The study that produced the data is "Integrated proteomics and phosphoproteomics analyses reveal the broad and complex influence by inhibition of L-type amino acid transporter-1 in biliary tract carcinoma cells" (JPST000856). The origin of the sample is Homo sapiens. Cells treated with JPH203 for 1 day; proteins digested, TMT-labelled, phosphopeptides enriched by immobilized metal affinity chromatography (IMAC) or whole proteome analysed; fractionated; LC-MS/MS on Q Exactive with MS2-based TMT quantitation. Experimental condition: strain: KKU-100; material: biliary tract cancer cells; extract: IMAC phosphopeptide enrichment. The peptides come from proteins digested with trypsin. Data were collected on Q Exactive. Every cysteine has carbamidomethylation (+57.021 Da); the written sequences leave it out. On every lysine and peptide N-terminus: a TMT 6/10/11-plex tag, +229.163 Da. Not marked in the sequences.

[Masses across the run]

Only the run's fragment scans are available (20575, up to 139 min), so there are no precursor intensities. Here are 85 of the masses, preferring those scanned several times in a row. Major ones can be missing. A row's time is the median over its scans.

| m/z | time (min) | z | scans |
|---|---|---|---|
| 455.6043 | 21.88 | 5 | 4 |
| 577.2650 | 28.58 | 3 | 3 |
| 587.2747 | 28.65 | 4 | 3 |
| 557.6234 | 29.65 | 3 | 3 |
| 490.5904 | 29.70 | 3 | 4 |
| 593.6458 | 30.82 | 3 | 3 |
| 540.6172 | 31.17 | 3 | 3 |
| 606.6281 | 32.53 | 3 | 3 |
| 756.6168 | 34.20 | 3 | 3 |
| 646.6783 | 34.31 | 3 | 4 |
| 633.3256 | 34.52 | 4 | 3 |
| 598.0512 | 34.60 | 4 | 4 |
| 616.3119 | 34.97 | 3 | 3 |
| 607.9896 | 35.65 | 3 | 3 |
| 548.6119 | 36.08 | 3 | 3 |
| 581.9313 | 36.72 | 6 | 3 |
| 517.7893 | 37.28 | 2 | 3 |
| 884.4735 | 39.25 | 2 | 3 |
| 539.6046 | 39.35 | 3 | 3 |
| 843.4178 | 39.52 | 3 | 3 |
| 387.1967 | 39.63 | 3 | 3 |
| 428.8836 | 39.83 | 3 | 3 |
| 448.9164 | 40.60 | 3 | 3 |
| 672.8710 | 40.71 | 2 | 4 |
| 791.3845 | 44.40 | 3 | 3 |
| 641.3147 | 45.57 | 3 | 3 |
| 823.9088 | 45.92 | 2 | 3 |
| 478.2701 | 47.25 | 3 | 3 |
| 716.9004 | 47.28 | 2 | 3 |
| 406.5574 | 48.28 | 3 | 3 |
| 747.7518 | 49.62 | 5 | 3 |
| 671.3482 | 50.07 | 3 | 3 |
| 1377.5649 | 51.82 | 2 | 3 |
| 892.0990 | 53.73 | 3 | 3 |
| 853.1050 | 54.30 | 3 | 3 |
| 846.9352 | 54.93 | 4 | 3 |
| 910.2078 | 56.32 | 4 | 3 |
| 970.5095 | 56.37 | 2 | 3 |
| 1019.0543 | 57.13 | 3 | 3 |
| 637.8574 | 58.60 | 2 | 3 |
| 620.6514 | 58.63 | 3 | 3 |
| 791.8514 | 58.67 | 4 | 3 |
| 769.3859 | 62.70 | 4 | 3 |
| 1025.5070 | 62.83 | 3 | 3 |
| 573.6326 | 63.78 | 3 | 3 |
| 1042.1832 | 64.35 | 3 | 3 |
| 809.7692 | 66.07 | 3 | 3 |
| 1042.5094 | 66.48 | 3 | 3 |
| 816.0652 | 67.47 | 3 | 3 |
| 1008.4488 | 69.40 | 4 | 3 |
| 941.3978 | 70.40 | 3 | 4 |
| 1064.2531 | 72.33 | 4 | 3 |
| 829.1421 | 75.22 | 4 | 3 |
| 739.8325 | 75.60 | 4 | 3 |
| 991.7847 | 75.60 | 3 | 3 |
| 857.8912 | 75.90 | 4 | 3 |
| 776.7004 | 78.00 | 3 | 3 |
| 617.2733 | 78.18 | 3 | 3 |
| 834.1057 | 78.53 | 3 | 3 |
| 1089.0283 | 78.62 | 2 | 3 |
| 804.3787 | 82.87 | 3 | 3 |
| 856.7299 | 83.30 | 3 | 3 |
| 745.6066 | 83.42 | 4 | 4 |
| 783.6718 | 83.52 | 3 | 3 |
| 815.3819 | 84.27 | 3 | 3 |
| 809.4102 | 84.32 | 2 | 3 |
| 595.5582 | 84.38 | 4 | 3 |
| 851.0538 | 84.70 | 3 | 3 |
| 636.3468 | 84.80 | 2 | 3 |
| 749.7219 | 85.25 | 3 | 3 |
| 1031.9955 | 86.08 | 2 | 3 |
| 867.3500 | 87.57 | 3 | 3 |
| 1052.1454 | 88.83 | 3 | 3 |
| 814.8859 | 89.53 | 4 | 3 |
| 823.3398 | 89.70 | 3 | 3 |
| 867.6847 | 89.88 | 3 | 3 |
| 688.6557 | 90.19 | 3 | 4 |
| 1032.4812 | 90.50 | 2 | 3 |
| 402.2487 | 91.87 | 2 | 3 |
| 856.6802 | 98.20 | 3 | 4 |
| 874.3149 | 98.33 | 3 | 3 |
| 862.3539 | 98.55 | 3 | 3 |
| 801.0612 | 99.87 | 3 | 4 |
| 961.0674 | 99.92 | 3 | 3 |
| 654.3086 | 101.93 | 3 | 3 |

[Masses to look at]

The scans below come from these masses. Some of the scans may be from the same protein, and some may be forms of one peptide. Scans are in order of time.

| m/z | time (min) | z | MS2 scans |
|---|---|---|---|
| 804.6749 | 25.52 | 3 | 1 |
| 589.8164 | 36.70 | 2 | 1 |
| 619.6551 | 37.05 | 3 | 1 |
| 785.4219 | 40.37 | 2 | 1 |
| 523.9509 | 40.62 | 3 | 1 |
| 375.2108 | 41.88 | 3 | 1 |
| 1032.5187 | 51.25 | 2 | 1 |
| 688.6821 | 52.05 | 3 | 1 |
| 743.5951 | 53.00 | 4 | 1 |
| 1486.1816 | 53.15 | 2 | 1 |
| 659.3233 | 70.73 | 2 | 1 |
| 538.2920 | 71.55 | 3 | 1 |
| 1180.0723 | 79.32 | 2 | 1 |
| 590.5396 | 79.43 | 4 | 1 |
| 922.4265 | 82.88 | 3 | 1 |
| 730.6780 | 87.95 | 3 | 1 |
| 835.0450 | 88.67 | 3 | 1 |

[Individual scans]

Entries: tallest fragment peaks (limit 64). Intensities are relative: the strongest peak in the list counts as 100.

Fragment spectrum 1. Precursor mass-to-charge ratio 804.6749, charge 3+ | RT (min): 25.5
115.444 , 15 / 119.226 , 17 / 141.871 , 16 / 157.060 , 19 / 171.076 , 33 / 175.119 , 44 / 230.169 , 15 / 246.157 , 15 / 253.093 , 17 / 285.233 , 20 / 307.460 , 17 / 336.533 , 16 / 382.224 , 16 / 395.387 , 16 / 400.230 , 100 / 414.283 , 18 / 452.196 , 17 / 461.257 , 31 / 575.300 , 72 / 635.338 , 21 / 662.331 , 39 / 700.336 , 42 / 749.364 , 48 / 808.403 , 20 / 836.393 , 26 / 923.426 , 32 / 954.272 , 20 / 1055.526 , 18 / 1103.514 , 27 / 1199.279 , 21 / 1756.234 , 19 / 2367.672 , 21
Peaks accounted for:
175.119: y1 +R
246.157: y2 +A
400.230: y4 +PG
461.257: b3 +SSG
575.300: b4 +N
662.331: b5 +S
749.364: b6 +S
836.393: b7 +S
923.426: b8 +S
700.336: y8-H3PO4
1103.514: y13-H3PO4
808.403: a7
230.169: cleaved tag
Possible peptides:
* SSGNSSSSGSGSGSTSAGSSS[Phospho]PGAR | likely
* SSGNSSSSGSGSGSTSAGSS[Phospho]SPGAR | long shot
* SSGNSSSSGSGSGSTSAGS[Phospho]SSPGAR | long shot
Localization is not certain.
Source protein: Aspartyl/asparaginyl beta-hydroxylase (ASPH, Q12797)

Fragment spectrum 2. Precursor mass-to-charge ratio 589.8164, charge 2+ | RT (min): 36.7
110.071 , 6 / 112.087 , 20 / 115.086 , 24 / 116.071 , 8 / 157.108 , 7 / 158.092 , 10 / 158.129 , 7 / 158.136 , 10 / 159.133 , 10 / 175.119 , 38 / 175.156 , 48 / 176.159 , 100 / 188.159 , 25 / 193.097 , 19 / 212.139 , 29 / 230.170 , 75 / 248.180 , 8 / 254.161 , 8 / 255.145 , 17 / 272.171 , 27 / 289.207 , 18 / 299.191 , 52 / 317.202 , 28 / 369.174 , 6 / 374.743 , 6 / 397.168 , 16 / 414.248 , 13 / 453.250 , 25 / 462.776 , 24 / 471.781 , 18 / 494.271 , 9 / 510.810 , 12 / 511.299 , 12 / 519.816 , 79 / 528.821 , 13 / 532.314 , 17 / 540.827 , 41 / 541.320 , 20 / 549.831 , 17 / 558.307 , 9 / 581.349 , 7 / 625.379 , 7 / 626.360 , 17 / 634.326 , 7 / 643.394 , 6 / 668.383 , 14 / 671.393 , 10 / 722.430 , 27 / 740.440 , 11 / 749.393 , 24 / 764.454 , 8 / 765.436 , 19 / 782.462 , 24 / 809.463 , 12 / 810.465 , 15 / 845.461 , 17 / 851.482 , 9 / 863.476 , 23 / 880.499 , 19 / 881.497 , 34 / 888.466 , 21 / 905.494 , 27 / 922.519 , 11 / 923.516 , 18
Peaks accounted for:
175.119: y1 +R
272.171: y2 +P
782.462: y7
397.168: b1 +S[Phospho]
157.108: y1-H2O
158.092: y1-NH3
254.161: y2-H2O
255.145: y2-NH3
581.349: y5-NH3
668.383: y6-NH3
764.454: y7-H2O
765.436: y7-NH3
369.174: a1
540.827: p-H3PO4++
112.087: immonium R-NH3
230.170: cleaved tag
Possible peptides:
* S[Phospho]PSGLRPR | likely
* S[Phospho]PIRGSPR | long shot
More than one peptide fits the precursor and some of the fragments.
Source protein: Tuberin (TSC2, P49815), if the peptide is right

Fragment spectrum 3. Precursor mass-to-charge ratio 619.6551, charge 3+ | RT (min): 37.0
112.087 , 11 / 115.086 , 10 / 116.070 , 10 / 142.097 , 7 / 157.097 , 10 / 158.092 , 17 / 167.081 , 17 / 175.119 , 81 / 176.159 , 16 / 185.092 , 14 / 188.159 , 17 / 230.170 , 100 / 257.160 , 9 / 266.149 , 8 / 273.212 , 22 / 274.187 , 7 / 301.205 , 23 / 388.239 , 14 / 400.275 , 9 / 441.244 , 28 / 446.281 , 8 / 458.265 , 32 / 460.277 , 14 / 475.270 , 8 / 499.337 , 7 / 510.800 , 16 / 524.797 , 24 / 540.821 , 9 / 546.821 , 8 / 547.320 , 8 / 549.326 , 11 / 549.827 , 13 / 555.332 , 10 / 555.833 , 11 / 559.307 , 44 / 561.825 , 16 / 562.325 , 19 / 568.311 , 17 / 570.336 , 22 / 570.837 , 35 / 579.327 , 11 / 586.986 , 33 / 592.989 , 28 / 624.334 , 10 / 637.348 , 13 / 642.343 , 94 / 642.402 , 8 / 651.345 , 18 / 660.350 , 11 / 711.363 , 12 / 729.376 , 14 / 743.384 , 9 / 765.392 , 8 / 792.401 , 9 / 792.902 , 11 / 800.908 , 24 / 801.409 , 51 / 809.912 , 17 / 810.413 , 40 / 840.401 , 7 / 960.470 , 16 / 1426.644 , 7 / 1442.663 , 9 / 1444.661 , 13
Peaks accounted for:
175.119: y1 +R
274.187: y2 +V
458.265: y4 +PS
301.205: b1 +A
388.239: b2 +S
475.270: b3 +S
460.277: b5++ +SK
524.797: b6++ +E
792.401: b11++
158.092: y1-NH3
257.160: y2-NH3
441.244: y4-NH3
624.334: y6-H2O
559.307: b7-H3PO4++
273.212: a1
586.986: p-H3PO4+++
112.087: immonium R-NH3
230.170: cleaved tag
792.902: b11++ 13C
Possible peptides:
* ASSSKES[Phospho]PSPSVR | very likely
Source protein: Coiled-coil and C2 domain-containing protein 1B (CC2D1B, Q5T0F9)

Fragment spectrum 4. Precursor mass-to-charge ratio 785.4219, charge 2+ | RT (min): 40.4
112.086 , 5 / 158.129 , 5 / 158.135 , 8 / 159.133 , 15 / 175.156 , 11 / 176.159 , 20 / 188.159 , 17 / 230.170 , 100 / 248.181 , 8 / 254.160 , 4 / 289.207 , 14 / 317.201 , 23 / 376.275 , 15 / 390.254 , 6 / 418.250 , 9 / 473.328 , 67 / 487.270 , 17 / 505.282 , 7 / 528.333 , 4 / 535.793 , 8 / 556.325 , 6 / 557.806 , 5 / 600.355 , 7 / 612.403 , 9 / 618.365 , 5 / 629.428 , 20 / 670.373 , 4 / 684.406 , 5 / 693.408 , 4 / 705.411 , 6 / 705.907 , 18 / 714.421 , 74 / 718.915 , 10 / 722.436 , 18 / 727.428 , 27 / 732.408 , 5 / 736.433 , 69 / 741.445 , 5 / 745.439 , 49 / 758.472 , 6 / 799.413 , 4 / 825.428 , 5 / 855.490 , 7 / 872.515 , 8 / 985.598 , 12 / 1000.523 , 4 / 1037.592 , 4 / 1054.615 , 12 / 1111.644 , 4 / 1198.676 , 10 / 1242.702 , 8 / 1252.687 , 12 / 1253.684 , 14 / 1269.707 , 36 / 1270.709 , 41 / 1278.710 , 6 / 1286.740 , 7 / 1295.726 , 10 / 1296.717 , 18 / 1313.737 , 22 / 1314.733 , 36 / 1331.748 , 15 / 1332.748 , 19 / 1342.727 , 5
Peaks accounted for:
376.275: y1 +K
473.328: y2 +P
629.428: y3 +R
758.472: y4 +E
872.515: y5 +N
985.598: y6 +L
317.201: b1 +S
418.250: b2 +T
612.403: y3-NH3
741.445: y4-NH3
855.490: y5-NH3
1054.615: y7-H3PO4
487.270: b3-H3PO4
600.355: b4-H3PO4
289.207: a1
390.254: a2
736.433: p-H3PO4++
112.086: immonium R-NH3
230.170: cleaved tag
Possible peptides:
* STS[Phospho]LNERPK | near certain
Source protein: Tuberin (TSC2, P49815)

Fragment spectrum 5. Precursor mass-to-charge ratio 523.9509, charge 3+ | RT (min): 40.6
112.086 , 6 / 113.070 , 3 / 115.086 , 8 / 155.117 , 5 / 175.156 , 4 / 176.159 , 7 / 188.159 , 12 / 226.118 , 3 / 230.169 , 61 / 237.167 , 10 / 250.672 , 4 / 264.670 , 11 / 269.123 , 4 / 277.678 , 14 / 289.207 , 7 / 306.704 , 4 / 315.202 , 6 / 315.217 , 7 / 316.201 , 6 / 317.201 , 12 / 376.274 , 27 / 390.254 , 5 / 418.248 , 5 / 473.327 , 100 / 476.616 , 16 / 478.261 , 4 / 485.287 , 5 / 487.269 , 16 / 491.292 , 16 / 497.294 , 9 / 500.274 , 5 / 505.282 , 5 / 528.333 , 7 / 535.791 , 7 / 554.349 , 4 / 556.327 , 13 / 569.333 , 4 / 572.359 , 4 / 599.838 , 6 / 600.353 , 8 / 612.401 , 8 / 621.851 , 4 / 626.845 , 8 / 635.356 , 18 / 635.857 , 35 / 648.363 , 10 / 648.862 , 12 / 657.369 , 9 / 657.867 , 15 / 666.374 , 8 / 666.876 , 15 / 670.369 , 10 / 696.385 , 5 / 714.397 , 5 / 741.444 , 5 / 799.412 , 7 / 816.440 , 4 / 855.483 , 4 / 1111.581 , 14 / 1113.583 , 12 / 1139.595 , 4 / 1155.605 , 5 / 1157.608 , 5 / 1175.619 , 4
Same neutral mass as scan 4, in a different charge state and at about the same time. The peaks in common include scan 4's b1, b2, y1 and y2.
Peaks accounted for:
376.274: y1 +K
473.327: y2 +P
237.167: y2++
315.217: y3++ +R
317.201: b1 +S
418.248: b2 +T
612.401: y3-NH3
306.704: y3-NH3++
741.444: y4-NH3
855.483: y5-NH3
487.269: b3-H3PO4
600.353: b4-H3PO4
714.397: b5-H3PO4
500.274: b7-H3PO4++
289.207: a1
390.254: a2
491.292: p-H3PO4+++
112.086: immonium R-NH3
230.169: cleaved tag
Possible peptides:
* STS[Phospho]LNERPK | very likely
Source protein: Tuberin (TSC2, P49815)

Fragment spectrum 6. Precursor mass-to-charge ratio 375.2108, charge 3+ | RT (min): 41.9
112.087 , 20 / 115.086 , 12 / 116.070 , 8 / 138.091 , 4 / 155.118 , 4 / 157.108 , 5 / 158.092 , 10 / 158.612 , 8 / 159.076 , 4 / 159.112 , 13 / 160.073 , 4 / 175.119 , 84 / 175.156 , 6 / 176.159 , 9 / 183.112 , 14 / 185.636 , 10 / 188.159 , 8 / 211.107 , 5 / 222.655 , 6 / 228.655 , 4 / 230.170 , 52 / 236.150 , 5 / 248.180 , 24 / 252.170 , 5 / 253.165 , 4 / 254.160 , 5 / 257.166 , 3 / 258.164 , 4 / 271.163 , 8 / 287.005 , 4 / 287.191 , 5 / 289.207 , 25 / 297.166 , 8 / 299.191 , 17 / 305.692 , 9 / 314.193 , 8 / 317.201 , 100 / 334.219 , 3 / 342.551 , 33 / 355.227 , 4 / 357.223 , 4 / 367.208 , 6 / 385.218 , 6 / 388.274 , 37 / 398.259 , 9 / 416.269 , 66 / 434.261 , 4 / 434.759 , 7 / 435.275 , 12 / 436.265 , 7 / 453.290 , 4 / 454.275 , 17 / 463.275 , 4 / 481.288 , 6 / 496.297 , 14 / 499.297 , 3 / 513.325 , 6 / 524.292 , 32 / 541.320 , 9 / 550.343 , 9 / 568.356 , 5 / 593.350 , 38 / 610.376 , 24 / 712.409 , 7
Peaks accounted for:
175.119: y1 +R
222.655: y3++ +IR
317.201: b1 +S
416.269: b2 +V
513.325: b3 +P
157.108: y1-H2O
158.092: y1-NH3
314.193: y2-NH3
257.166: y4-H3PO4++
610.376: y5-H3PO4
305.692: y5-H3PO4++
355.227: y6-H3PO4++
398.259: b2-H2O
289.207: a1
388.274: a2
342.551: p-H3PO4+++
112.087: immonium R-NH3
230.170: cleaved tag
Possible peptides:
* SVPS[Phospho]IRR | near certain
Source protein: Ribosome biogenesis protein SLX9 homolog (SLX9, Q9NSI2) (or a close relative)

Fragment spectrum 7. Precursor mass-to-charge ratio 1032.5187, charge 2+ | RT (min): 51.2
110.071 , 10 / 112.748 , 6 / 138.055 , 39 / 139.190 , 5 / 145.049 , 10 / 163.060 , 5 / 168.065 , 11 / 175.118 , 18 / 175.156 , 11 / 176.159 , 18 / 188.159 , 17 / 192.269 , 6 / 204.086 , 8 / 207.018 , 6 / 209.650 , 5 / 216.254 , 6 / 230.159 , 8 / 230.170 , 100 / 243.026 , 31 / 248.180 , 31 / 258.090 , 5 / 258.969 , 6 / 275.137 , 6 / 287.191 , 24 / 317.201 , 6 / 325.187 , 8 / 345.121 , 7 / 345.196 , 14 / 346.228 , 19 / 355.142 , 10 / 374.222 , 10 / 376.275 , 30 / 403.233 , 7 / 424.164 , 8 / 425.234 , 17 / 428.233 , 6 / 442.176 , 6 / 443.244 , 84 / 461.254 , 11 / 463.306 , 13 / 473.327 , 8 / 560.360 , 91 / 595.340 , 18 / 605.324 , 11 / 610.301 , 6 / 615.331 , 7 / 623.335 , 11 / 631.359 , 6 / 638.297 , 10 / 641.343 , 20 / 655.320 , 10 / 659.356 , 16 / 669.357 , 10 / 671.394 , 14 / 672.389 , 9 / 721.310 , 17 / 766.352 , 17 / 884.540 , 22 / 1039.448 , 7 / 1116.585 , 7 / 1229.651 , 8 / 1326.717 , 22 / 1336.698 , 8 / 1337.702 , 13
Peaks accounted for:
376.275: y1 +K
463.306: y2 +S
560.360: y3 +P
884.540: y6 +PVQ
287.191: b1 +G
374.222: b2 +S
461.254: b3 +S
659.356: b5 +PT
671.394: y4-NH3
443.244: b3-H2O
641.343: b5-H2O
346.228: a2
631.359: a5
325.187: PVQ internal
355.142: PPC internal
230.170: cleaved tag
Possible peptides:
* GSSPTPPCS[Phospho]PVQPSK | very likely
* GSSPT[Phospho]PPCSPVQPSK | long shot
* GSS[Phospho]PTPPCSPVQPSK | long shot
Localization is not certain.
Source protein: Double-stranded RNA-binding protein Staufen homolog 2 (STAU2, Q9NUL3)

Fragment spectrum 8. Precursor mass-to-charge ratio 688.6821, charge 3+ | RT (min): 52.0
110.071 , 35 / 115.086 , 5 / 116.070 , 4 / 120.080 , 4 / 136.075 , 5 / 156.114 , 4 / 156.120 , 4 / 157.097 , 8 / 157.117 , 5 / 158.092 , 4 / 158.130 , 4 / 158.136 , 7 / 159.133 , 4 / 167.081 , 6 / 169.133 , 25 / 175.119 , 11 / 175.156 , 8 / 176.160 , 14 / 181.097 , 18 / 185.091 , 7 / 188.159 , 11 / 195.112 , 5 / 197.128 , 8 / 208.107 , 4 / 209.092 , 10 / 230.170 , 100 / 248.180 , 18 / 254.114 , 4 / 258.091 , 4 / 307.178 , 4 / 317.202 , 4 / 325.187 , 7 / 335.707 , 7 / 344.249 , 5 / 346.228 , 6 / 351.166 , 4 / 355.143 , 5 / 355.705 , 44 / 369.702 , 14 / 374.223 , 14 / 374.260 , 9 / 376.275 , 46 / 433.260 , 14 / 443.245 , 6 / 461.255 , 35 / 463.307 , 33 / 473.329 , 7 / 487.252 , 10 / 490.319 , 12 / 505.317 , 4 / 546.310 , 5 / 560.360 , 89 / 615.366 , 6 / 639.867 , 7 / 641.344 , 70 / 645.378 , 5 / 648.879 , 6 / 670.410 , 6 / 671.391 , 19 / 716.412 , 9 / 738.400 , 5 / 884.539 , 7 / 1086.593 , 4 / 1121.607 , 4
The same neutral mass as scan 7, in a different charge state. A modification may sit on another residue here, which would move the fragments between the two sites. Shared peaks include scan 7's b2, b3, y1, y2, y3 and y6.
Peaks accounted for:
376.275: y1 +K
463.307: y2 +S
560.360: y3 +P
884.539: y6 +PVQ
374.223: b2 +GS
461.255: b3 +S
670.410: y4-H2O
671.391: y4-NH3
335.707: y4-H2O++
443.245: b3-H2O
641.344: b5-H3PO4
738.400: b6-H3PO4
346.228: a2
433.260: a3
157.097: SP-CO internal
167.081: SP-H2O internal
169.133: PV-CO internal
185.091: SP internal
195.112: PP internal
197.128: PV internal
258.091: PC internal
325.187: PVQ internal
355.143: PPC internal
230.170: cleaved tag
Possible peptides:
* GSSPT[Phospho]PPCSPVQPSK | near certain
Source protein: Double-stranded RNA-binding protein Staufen homolog 2 (STAU2, Q9NUL3)

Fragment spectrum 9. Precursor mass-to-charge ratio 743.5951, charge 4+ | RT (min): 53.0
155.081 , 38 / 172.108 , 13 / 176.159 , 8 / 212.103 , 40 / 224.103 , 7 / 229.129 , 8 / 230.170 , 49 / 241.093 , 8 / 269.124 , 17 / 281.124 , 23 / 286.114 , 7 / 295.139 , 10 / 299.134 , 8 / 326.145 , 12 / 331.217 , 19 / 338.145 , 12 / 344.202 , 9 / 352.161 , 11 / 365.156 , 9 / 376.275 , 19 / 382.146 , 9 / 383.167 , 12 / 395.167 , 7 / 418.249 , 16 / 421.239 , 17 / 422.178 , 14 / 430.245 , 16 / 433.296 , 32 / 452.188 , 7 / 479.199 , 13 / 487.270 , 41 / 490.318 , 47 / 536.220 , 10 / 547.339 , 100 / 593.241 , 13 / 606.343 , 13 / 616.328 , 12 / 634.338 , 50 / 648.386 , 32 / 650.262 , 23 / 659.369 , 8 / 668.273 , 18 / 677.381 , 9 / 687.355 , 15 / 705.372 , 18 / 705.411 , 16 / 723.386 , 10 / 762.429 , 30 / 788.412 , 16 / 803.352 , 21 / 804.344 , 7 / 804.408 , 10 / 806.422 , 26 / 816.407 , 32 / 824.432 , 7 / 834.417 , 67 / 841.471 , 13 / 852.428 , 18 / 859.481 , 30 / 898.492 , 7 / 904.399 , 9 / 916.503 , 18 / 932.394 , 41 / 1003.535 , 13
Peaks accounted for:
376.275: y1 +K
433.296: y2 +G
490.318: y3 +G
547.339: y4 +G
648.386: y5 +T
705.411: y6 +G
762.429: y7 +G
859.481: y8 +P
430.245: y8++
916.503: y9 +G
1003.535: y10 +S
331.217: b1 +T
418.249: b2 +S
803.352: b5 +S[Phospho]FA
932.394: b6 +E
344.202: y6-H2O++
841.471: y8-H2O
421.239: y8-H2O++
898.492: y9-H2O
487.270: b3-H3PO4
634.338: b4-H3PO4
705.372: b5-H3PO4
834.417: b6-H3PO4
904.399: a6
155.081: PG internal
212.103: PGG internal
269.124: PGGG internal
299.134: PGGS internal
326.145: PGGGG internal
383.167: PGGGGG internal
230.170: cleaved tag
Possible peptides:
* TSS[Phospho]FAEPGGGGGGGGGGPGGSASGPGGTGGGK | very likely
Source protein: Glycogen synthase kinase-3 alpha (GSK3A, P49840)

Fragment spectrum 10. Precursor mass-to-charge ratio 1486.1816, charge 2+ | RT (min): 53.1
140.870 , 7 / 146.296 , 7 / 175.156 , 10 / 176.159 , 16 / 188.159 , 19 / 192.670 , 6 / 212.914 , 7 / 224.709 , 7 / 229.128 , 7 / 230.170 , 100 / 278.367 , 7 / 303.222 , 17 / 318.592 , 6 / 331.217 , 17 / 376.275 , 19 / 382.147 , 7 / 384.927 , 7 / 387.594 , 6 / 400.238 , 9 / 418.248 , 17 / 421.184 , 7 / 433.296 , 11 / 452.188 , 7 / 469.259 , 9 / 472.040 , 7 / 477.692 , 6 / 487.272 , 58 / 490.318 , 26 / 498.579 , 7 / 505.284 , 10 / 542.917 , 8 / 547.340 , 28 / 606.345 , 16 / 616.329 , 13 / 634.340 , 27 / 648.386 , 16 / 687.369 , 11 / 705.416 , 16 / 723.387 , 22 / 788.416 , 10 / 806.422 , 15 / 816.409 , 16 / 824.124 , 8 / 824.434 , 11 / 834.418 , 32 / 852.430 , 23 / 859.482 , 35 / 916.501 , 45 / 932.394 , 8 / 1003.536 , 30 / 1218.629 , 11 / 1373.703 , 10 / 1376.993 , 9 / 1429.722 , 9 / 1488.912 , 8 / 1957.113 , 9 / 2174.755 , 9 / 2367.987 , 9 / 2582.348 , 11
The same neutral mass as scan 9, in a different charge state and at about the same time. The peaks in common include scan 9's y1, y2, y3, y4, y5, y8, y9 and y10.
Peaks accounted for:
376.275: y1 +K
433.296: y2 +G
490.318: y3 +G
547.340: y4 +G
648.386: y5 +T
859.482: y8 +PGG
916.501: y9 +G
1003.536: y10 +S
1218.629: y13 +GSA
1429.722: y16 +GPG
331.217: b1 +T
418.248: b2 +S
932.394: b6
400.238: b2-H2O
487.272: b3-H3PO4
634.340: b4-H3PO4
834.418: b6-H3PO4
303.222: a1
230.170: cleaved tag
Possible peptides:
* TSS[Phospho]FAEPGGGGGGGGGGPGGSASGPGGTGGGK | very likely
* TS[Phospho]SFAEPGGGGGGGGGGPGGSASGPGGTGGGK | long shot
Localization is not certain.
Source protein: Glycogen synthase kinase-3 alpha (GSK3A, P49840)

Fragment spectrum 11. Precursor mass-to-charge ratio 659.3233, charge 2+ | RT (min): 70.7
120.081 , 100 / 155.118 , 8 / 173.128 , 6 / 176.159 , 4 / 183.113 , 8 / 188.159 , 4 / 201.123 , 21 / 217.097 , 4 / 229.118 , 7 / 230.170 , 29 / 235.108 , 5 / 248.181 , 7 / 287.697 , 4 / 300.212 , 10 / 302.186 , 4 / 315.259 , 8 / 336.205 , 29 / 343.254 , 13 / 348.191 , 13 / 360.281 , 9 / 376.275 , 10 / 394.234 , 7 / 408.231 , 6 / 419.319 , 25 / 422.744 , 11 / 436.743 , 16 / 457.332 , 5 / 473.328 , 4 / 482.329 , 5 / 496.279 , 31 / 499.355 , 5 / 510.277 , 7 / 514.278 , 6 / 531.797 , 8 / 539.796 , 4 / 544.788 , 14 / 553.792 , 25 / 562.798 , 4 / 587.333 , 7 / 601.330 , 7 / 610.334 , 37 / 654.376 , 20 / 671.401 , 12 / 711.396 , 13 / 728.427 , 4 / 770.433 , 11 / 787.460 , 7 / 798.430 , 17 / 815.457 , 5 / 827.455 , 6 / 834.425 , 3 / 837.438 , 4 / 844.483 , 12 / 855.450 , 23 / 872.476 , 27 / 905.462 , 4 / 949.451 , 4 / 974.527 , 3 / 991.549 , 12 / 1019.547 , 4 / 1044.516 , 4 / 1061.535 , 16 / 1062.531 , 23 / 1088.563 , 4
Peaks accounted for:
343.254: b1 +I
499.355: b2 +R
671.401: b4 +GD
728.427: b5 +G
815.457: b6 +S
408.231: b6++
872.476: b7 +G
436.743: b7++
1019.547: b8 +F
510.277: b8++
201.123: y2-H3PO4
348.191: y3-H3PO4
482.329: b2-NH3
654.376: b4-NH3
711.396: b5-NH3
798.430: b6-NH3
855.450: b7-NH3
1088.563: b9-H3PO4
544.788: b9-H3PO4++
315.259: a1
787.460: a6
844.483: a7
991.549: a8
610.334: p-H3PO4++
120.081: immonium F
230.170: cleaved tag
Possible peptides:
* IRGDGSGFS[Phospho]L | near certain
Source protein: Partitioning defective 6 homolog alpha (PARD6A, Q9NPB6)

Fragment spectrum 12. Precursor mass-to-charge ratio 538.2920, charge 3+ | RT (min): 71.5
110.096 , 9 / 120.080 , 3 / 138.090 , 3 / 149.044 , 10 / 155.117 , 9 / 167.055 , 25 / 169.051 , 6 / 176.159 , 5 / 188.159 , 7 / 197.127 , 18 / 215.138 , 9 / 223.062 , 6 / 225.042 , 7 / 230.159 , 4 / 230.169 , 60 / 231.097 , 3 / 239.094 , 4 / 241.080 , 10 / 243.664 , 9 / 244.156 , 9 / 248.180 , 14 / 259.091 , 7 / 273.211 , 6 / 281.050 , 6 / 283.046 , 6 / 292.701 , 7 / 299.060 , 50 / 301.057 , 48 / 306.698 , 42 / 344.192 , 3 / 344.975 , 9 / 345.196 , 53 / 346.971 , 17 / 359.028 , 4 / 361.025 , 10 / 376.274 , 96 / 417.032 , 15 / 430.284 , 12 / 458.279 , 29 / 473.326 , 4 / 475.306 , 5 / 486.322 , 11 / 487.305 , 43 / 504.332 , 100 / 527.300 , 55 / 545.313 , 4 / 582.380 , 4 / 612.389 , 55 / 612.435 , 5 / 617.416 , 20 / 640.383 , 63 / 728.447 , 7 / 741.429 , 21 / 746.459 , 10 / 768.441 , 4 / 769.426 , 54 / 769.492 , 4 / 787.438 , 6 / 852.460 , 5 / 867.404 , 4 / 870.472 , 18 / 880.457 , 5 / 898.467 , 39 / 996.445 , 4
Peaks accounted for:
376.274: y1 +K
504.332: y2 +Q
617.416: y3 +I
746.459: y4 +E
345.196: b1 +D
458.279: b2 +L
867.404: b5 +S[Phospho]LE
996.445: b6 +E
486.322: y2-H2O
487.305: y2-NH3
244.156: y2-NH3++
728.447: y4-H2O
527.300: b3-H3PO4
640.383: b4-H3PO4
769.426: b5-H3PO4
898.467: b6-H3PO4
430.284: a2
231.097: EE-CO internal
241.080: EE-H2O internal
259.091: EE internal
230.169: cleaved tag
Possible peptides:
* DLS[Phospho]LEEIQK | near certain
Source protein: Stathmin (STMN1, P16949) (or a close relative)

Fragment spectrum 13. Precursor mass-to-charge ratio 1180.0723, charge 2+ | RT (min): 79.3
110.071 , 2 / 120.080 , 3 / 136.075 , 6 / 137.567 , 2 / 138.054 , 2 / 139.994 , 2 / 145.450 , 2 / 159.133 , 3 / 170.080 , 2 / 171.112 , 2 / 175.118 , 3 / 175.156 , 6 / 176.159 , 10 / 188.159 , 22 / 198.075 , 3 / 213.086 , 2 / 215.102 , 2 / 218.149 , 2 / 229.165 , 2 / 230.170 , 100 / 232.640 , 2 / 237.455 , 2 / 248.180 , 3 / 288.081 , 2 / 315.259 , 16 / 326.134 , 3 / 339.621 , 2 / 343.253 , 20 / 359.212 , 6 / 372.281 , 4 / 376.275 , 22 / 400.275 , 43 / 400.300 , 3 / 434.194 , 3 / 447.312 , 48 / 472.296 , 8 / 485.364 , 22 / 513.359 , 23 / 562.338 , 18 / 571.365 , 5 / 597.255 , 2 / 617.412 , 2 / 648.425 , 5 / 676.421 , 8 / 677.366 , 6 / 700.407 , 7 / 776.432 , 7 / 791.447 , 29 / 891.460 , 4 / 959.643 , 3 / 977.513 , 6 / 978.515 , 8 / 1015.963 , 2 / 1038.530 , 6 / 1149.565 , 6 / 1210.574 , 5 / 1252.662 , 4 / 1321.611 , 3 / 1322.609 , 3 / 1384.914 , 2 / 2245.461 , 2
Peaks accounted for:
376.275: y1 +K
447.312: y2 +A
562.338: y3 +D
677.366: y4 +D
776.432: y5 +V
891.460: y6 +D
1038.530: y7 +F
1210.574: y9 +GD
343.253: b1 +L
400.275: b2 +G
513.359: b3 +I
676.421: b4 +Y
791.447: b5 +D
977.513: b7 +AD
1149.565: b9 +GD
1321.611: b11 +GD
315.259: a1
372.281: a2
485.364: a3
648.425: a4
171.112: GI internal
215.102: DV internal
288.081: DGD internal
120.080: immonium F
136.075: immonium Y
230.170: cleaved tag
1322.609: b11 13C
Possible peptides:
* LGIYDADGDGDFDVDDAK | near certain
Source protein: Aspartyl/asparaginyl beta-hydroxylase (ASPH, Q12797)

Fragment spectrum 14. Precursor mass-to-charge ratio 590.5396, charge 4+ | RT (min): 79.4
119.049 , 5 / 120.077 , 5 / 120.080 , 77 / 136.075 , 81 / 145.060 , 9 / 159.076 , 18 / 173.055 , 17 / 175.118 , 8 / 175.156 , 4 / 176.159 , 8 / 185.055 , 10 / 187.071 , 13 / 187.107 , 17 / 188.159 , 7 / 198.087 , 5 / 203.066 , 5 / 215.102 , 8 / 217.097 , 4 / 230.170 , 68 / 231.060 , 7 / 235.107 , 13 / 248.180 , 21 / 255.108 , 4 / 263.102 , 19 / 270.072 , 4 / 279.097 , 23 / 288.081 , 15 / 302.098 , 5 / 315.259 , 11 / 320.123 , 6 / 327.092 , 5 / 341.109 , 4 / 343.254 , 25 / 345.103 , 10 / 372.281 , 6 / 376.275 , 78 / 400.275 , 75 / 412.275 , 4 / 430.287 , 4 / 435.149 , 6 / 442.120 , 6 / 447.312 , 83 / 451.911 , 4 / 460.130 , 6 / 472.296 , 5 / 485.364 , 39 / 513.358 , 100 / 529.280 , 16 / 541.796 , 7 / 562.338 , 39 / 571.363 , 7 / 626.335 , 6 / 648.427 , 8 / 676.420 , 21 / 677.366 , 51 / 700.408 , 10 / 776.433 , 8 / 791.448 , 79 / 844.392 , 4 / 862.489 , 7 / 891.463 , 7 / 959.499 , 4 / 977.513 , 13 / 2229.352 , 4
The same neutral mass as scan 13, at another charge and at about the same time. The peaks in common include that scan's b5, b7, y1, y2, y3, y4, y5 and y6.
Peaks accounted for:
376.275: y1 +K
447.312: y2 +A
562.338: y3 +D
677.366: y4 +D
776.433: y5 +V
891.463: y6 +D
343.254: b1 +L
400.275: b2 +G
513.358: b3 +I
676.420: b4 +Y
791.448: b5 +D
862.489: b6 +A
977.513: b7 +D
430.287: y2-NH3
959.499: b7-H2O
315.259: a1
372.281: a2
485.364: a3
648.427: a4
145.060: DG-CO internal
159.076: DA-CO internal
173.055: DG internal
187.071: DA internal
187.107: DV-CO internal
203.066: DD-CO internal
215.102: DV internal
231.060: DD internal
235.107: DF-CO internal
263.102: DF internal
279.097: YD internal
288.081: DGD internal
302.098: DAD internal
320.123: GDF internal
345.103: DGDG internal
435.149: DGDF internal
120.080: immonium F
136.075: immonium Y
230.170: cleaved tag
Possible peptides:
* LGIYDADGDGDFDVDDAK | near certain
Source protein: Aspartyl/asparaginyl beta-hydroxylase (ASPH, Q12797)

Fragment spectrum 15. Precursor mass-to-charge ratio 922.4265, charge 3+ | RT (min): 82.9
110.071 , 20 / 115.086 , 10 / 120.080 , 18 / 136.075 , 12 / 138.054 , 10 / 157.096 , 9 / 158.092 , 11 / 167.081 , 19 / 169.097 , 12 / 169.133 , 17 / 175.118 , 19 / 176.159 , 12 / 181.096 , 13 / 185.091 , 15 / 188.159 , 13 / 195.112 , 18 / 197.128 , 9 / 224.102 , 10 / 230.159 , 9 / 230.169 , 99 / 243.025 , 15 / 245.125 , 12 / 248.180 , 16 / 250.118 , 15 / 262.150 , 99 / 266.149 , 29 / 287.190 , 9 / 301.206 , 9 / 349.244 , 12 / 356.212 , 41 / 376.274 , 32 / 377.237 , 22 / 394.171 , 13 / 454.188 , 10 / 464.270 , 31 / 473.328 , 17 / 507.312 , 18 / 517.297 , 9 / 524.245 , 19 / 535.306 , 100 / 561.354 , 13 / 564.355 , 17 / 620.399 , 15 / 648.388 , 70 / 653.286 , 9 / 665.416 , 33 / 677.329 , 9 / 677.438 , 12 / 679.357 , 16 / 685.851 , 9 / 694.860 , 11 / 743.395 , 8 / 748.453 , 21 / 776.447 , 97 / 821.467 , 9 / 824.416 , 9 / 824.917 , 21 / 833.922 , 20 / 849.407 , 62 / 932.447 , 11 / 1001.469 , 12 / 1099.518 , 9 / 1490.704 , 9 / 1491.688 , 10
Peaks accounted for:
175.118: y1 +R
262.150: y2 +S
524.245: y4 +FD
653.286: y5 +E
849.407: y7 +PV
377.237: b1 +F
464.270: b2 +S
535.306: b3 +A
648.388: b4 +L
776.447: b5 +Q
158.092: y1-NH3
245.125: y2-NH3
932.447: y8-H3PO4
517.297: b3-H2O
349.244: a1
507.312: a3
620.399: a4
748.453: a5
157.096: PS-CO internal
167.081: PS-H2O internal
169.097: PA internal
169.133: PV-CO internal
185.091: PS internal
195.112: PP internal
197.128: PV internal
266.149: PPA internal
120.080: immonium F
230.169: cleaved tag
Possible peptides:
* FSALQPPAPSGSTPS[Phospho]T[Phospho]PVEFDSR selected as M+1 | long shot
* FSALQPPAPSGST[Phospho]PST[Phospho]PVEFDSR selected as M+1 | long shot
* FSALQPPAPS[Phospho]GSTPST[Phospho]PVEFDSR selected as M+1 | long shot
* FSALQPPAPSGS[Phospho]TPST[Phospho]PVEFDSR selected as M+1 | long shot
Localization is not certain.
Source protein: Eukaryotic translation initiation factor 4 gamma 3 (EIF4G3, O43432)

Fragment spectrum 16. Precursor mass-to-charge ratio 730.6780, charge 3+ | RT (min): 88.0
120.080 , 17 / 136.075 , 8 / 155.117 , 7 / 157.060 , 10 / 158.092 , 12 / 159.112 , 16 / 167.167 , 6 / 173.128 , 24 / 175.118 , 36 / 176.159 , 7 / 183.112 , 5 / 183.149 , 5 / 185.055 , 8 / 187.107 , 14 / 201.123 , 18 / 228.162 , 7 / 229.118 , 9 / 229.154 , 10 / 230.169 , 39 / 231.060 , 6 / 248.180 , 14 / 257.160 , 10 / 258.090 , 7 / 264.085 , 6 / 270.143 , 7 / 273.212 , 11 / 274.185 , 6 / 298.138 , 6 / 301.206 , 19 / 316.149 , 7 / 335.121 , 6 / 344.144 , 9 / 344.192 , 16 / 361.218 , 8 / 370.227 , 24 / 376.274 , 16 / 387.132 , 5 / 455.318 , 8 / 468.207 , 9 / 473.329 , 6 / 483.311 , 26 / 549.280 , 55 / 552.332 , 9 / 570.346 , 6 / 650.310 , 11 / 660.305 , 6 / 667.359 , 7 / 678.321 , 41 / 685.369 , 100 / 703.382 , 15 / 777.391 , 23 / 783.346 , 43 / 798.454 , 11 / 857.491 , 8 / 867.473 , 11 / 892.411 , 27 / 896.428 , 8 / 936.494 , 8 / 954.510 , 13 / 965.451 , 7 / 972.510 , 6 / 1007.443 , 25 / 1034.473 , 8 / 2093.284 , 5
Peaks accounted for:
175.118: y1 +R
274.185: y2 +V
361.218: y3 +S
549.280: y5 +GM
678.321: y6 +E
777.391: y7 +V
892.411: y8 +D
1007.443: y9 +D
301.206: b1 +A
468.207: b2 +S[Phospho]
783.346: b5 +LSD
896.428: b6 +L
158.092: y1-NH3
257.160: y2-NH3
344.192: y3-NH3
660.305: y6-H2O
370.227: b2-H3PO4
483.311: b3-H3PO4
570.346: b4-H3PO4
650.310: b4-H2O
685.369: b5-H3PO4
798.454: b6-H3PO4
965.451: b7-H2O
972.510: b8-H3PO4
273.212: a1
159.112: SV-CO internal
173.128: LS-CO internal
183.112: LS-H2O internal
187.107: SV internal
201.123: LS internal
229.118: DL internal
231.060: DD internal
298.138: LSD-H2O internal
316.149: LSD internal
344.144: LDD internal
230.169: cleaved tag
Possible peptides:
* AS[Phospho]LSDLSSLDDVEGMSVR | near certain
Source protein: E3 ubiquitin-protein ligase RNF34 (RNF34, Q969K3)

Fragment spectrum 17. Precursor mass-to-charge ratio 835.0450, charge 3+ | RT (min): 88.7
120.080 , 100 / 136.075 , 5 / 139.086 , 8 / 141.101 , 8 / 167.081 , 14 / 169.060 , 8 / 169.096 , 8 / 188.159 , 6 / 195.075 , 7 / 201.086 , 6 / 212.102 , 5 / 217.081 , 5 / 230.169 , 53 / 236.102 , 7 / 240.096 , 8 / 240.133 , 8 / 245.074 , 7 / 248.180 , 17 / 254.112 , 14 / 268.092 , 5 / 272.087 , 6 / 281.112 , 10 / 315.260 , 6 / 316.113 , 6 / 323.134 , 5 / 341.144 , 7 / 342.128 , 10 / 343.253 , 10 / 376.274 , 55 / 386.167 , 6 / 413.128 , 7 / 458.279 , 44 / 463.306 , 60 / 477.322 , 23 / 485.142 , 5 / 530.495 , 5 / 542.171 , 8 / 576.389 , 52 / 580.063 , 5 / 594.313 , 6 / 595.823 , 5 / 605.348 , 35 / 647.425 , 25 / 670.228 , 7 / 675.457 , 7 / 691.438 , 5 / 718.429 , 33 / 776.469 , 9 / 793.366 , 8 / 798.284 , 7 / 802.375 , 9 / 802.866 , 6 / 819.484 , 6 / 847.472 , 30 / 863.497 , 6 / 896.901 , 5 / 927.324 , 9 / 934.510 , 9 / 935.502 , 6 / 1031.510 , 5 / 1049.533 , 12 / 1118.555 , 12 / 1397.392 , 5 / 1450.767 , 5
Peaks accounted for:
376.274: y1 +K
463.306: y2 +S
576.389: y3 +L
647.425: y4 +A
776.469: y5 +E
863.497: y6 +S
343.253: b1 +L
458.279: b2 +D
605.348: b3 +F
718.429: b4 +I
847.472: b5 +E
934.510: b6 +S
1049.533: b7 +D
1031.510: b7-H2O
1118.555: b8-H3PO4
315.260: a1
802.375: p-H3PO4+++
201.086: EA internal
217.081: ES internal
120.080: immonium F
230.169: cleaved tag
Possible peptides:
* LDFIESDS[Phospho]PCS[Phospho]SEALSK | very likely
* LDFIESDS[Phospho]PCSS[Phospho]EALSK | long shot
Localization is not certain.
Source protein: Eukaryotic translation initiation factor 4 gamma 3 (EIF4G3, O43432)

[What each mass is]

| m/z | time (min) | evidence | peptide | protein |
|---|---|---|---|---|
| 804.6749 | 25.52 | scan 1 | SSGNSSSSGSGSGSTSAGSSS[Phospho]PGAR (site uncertain) | ASPH |
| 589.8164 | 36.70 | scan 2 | S[Phospho]PSGLRPR (uncertain) | TSC2, if the peptide is right |
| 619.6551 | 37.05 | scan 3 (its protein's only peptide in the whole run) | ASSSKES[Phospho]PSPSVR | CC2D1B (rests on one peptide) |
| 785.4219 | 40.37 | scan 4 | STS[Phospho]LNERPK | TSC2 |
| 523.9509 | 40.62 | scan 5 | STS[Phospho]LNERPK | TSC2 |
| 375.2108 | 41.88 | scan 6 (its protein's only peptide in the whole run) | SVPS[Phospho]IRR | SLX9 (or a close relative) (rests on one peptide) |
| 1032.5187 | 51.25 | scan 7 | GSSPTPPCS[Phospho]PVQPSK (site uncertain) | STAU2 |
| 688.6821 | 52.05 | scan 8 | GSSPT[Phospho]PPCSPVQPSK | STAU2 |
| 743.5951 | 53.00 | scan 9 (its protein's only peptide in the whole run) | TSS[Phospho]FAEPGGGGGGGGGGPGGSASGPGGTGGGK | GSK3A (rests on one peptide) |
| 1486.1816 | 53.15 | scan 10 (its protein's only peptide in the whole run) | TSS[Phospho]FAEPGGGGGGGGGGPGGSASGPGGTGGGK (site uncertain) | GSK3A (rests on one peptide) |
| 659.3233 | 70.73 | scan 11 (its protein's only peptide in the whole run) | IRGDGSGFS[Phospho]L | PARD6A (rests on one peptide) |
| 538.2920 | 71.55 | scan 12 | DLS[Phospho]LEEIQK | STMN1 (or a close relative) |
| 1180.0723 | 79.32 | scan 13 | LGIYDADGDGDFDVDDAK | ASPH |
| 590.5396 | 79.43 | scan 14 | LGIYDADGDGDFDVDDAK | ASPH |
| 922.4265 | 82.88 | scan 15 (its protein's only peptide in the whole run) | FSALQPPAPSGSTPS[Phospho]T[Phospho]PVEFDSR selected as M+1 (site uncertain) | EIF4G3 (rests on one peptide) |
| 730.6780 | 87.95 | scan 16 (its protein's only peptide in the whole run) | AS[Phospho]LSDLSSLDDVEGMSVR | RNF34 (rests on one peptide) |
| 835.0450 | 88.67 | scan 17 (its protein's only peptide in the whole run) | LDFIESDS[Phospho]PCS[Phospho]SEALSK (site uncertain) | EIF4G3 (rests on one peptide) |

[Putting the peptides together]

- Scans 1, 13 and 14: 2 peptides of Aspartyl/asparaginyl beta-hydroxylase (ASPH, Q12797). These scans cover residues 9-33 and 87-104 of its 758 residues.
- Scans 15 and 17: 2 peptides of Eukaryotic translation initiation factor 4 gamma 3 (EIF4G3, O43432). These scans cover residues 1101-1123 and 1402-1418 of its 1585 residues.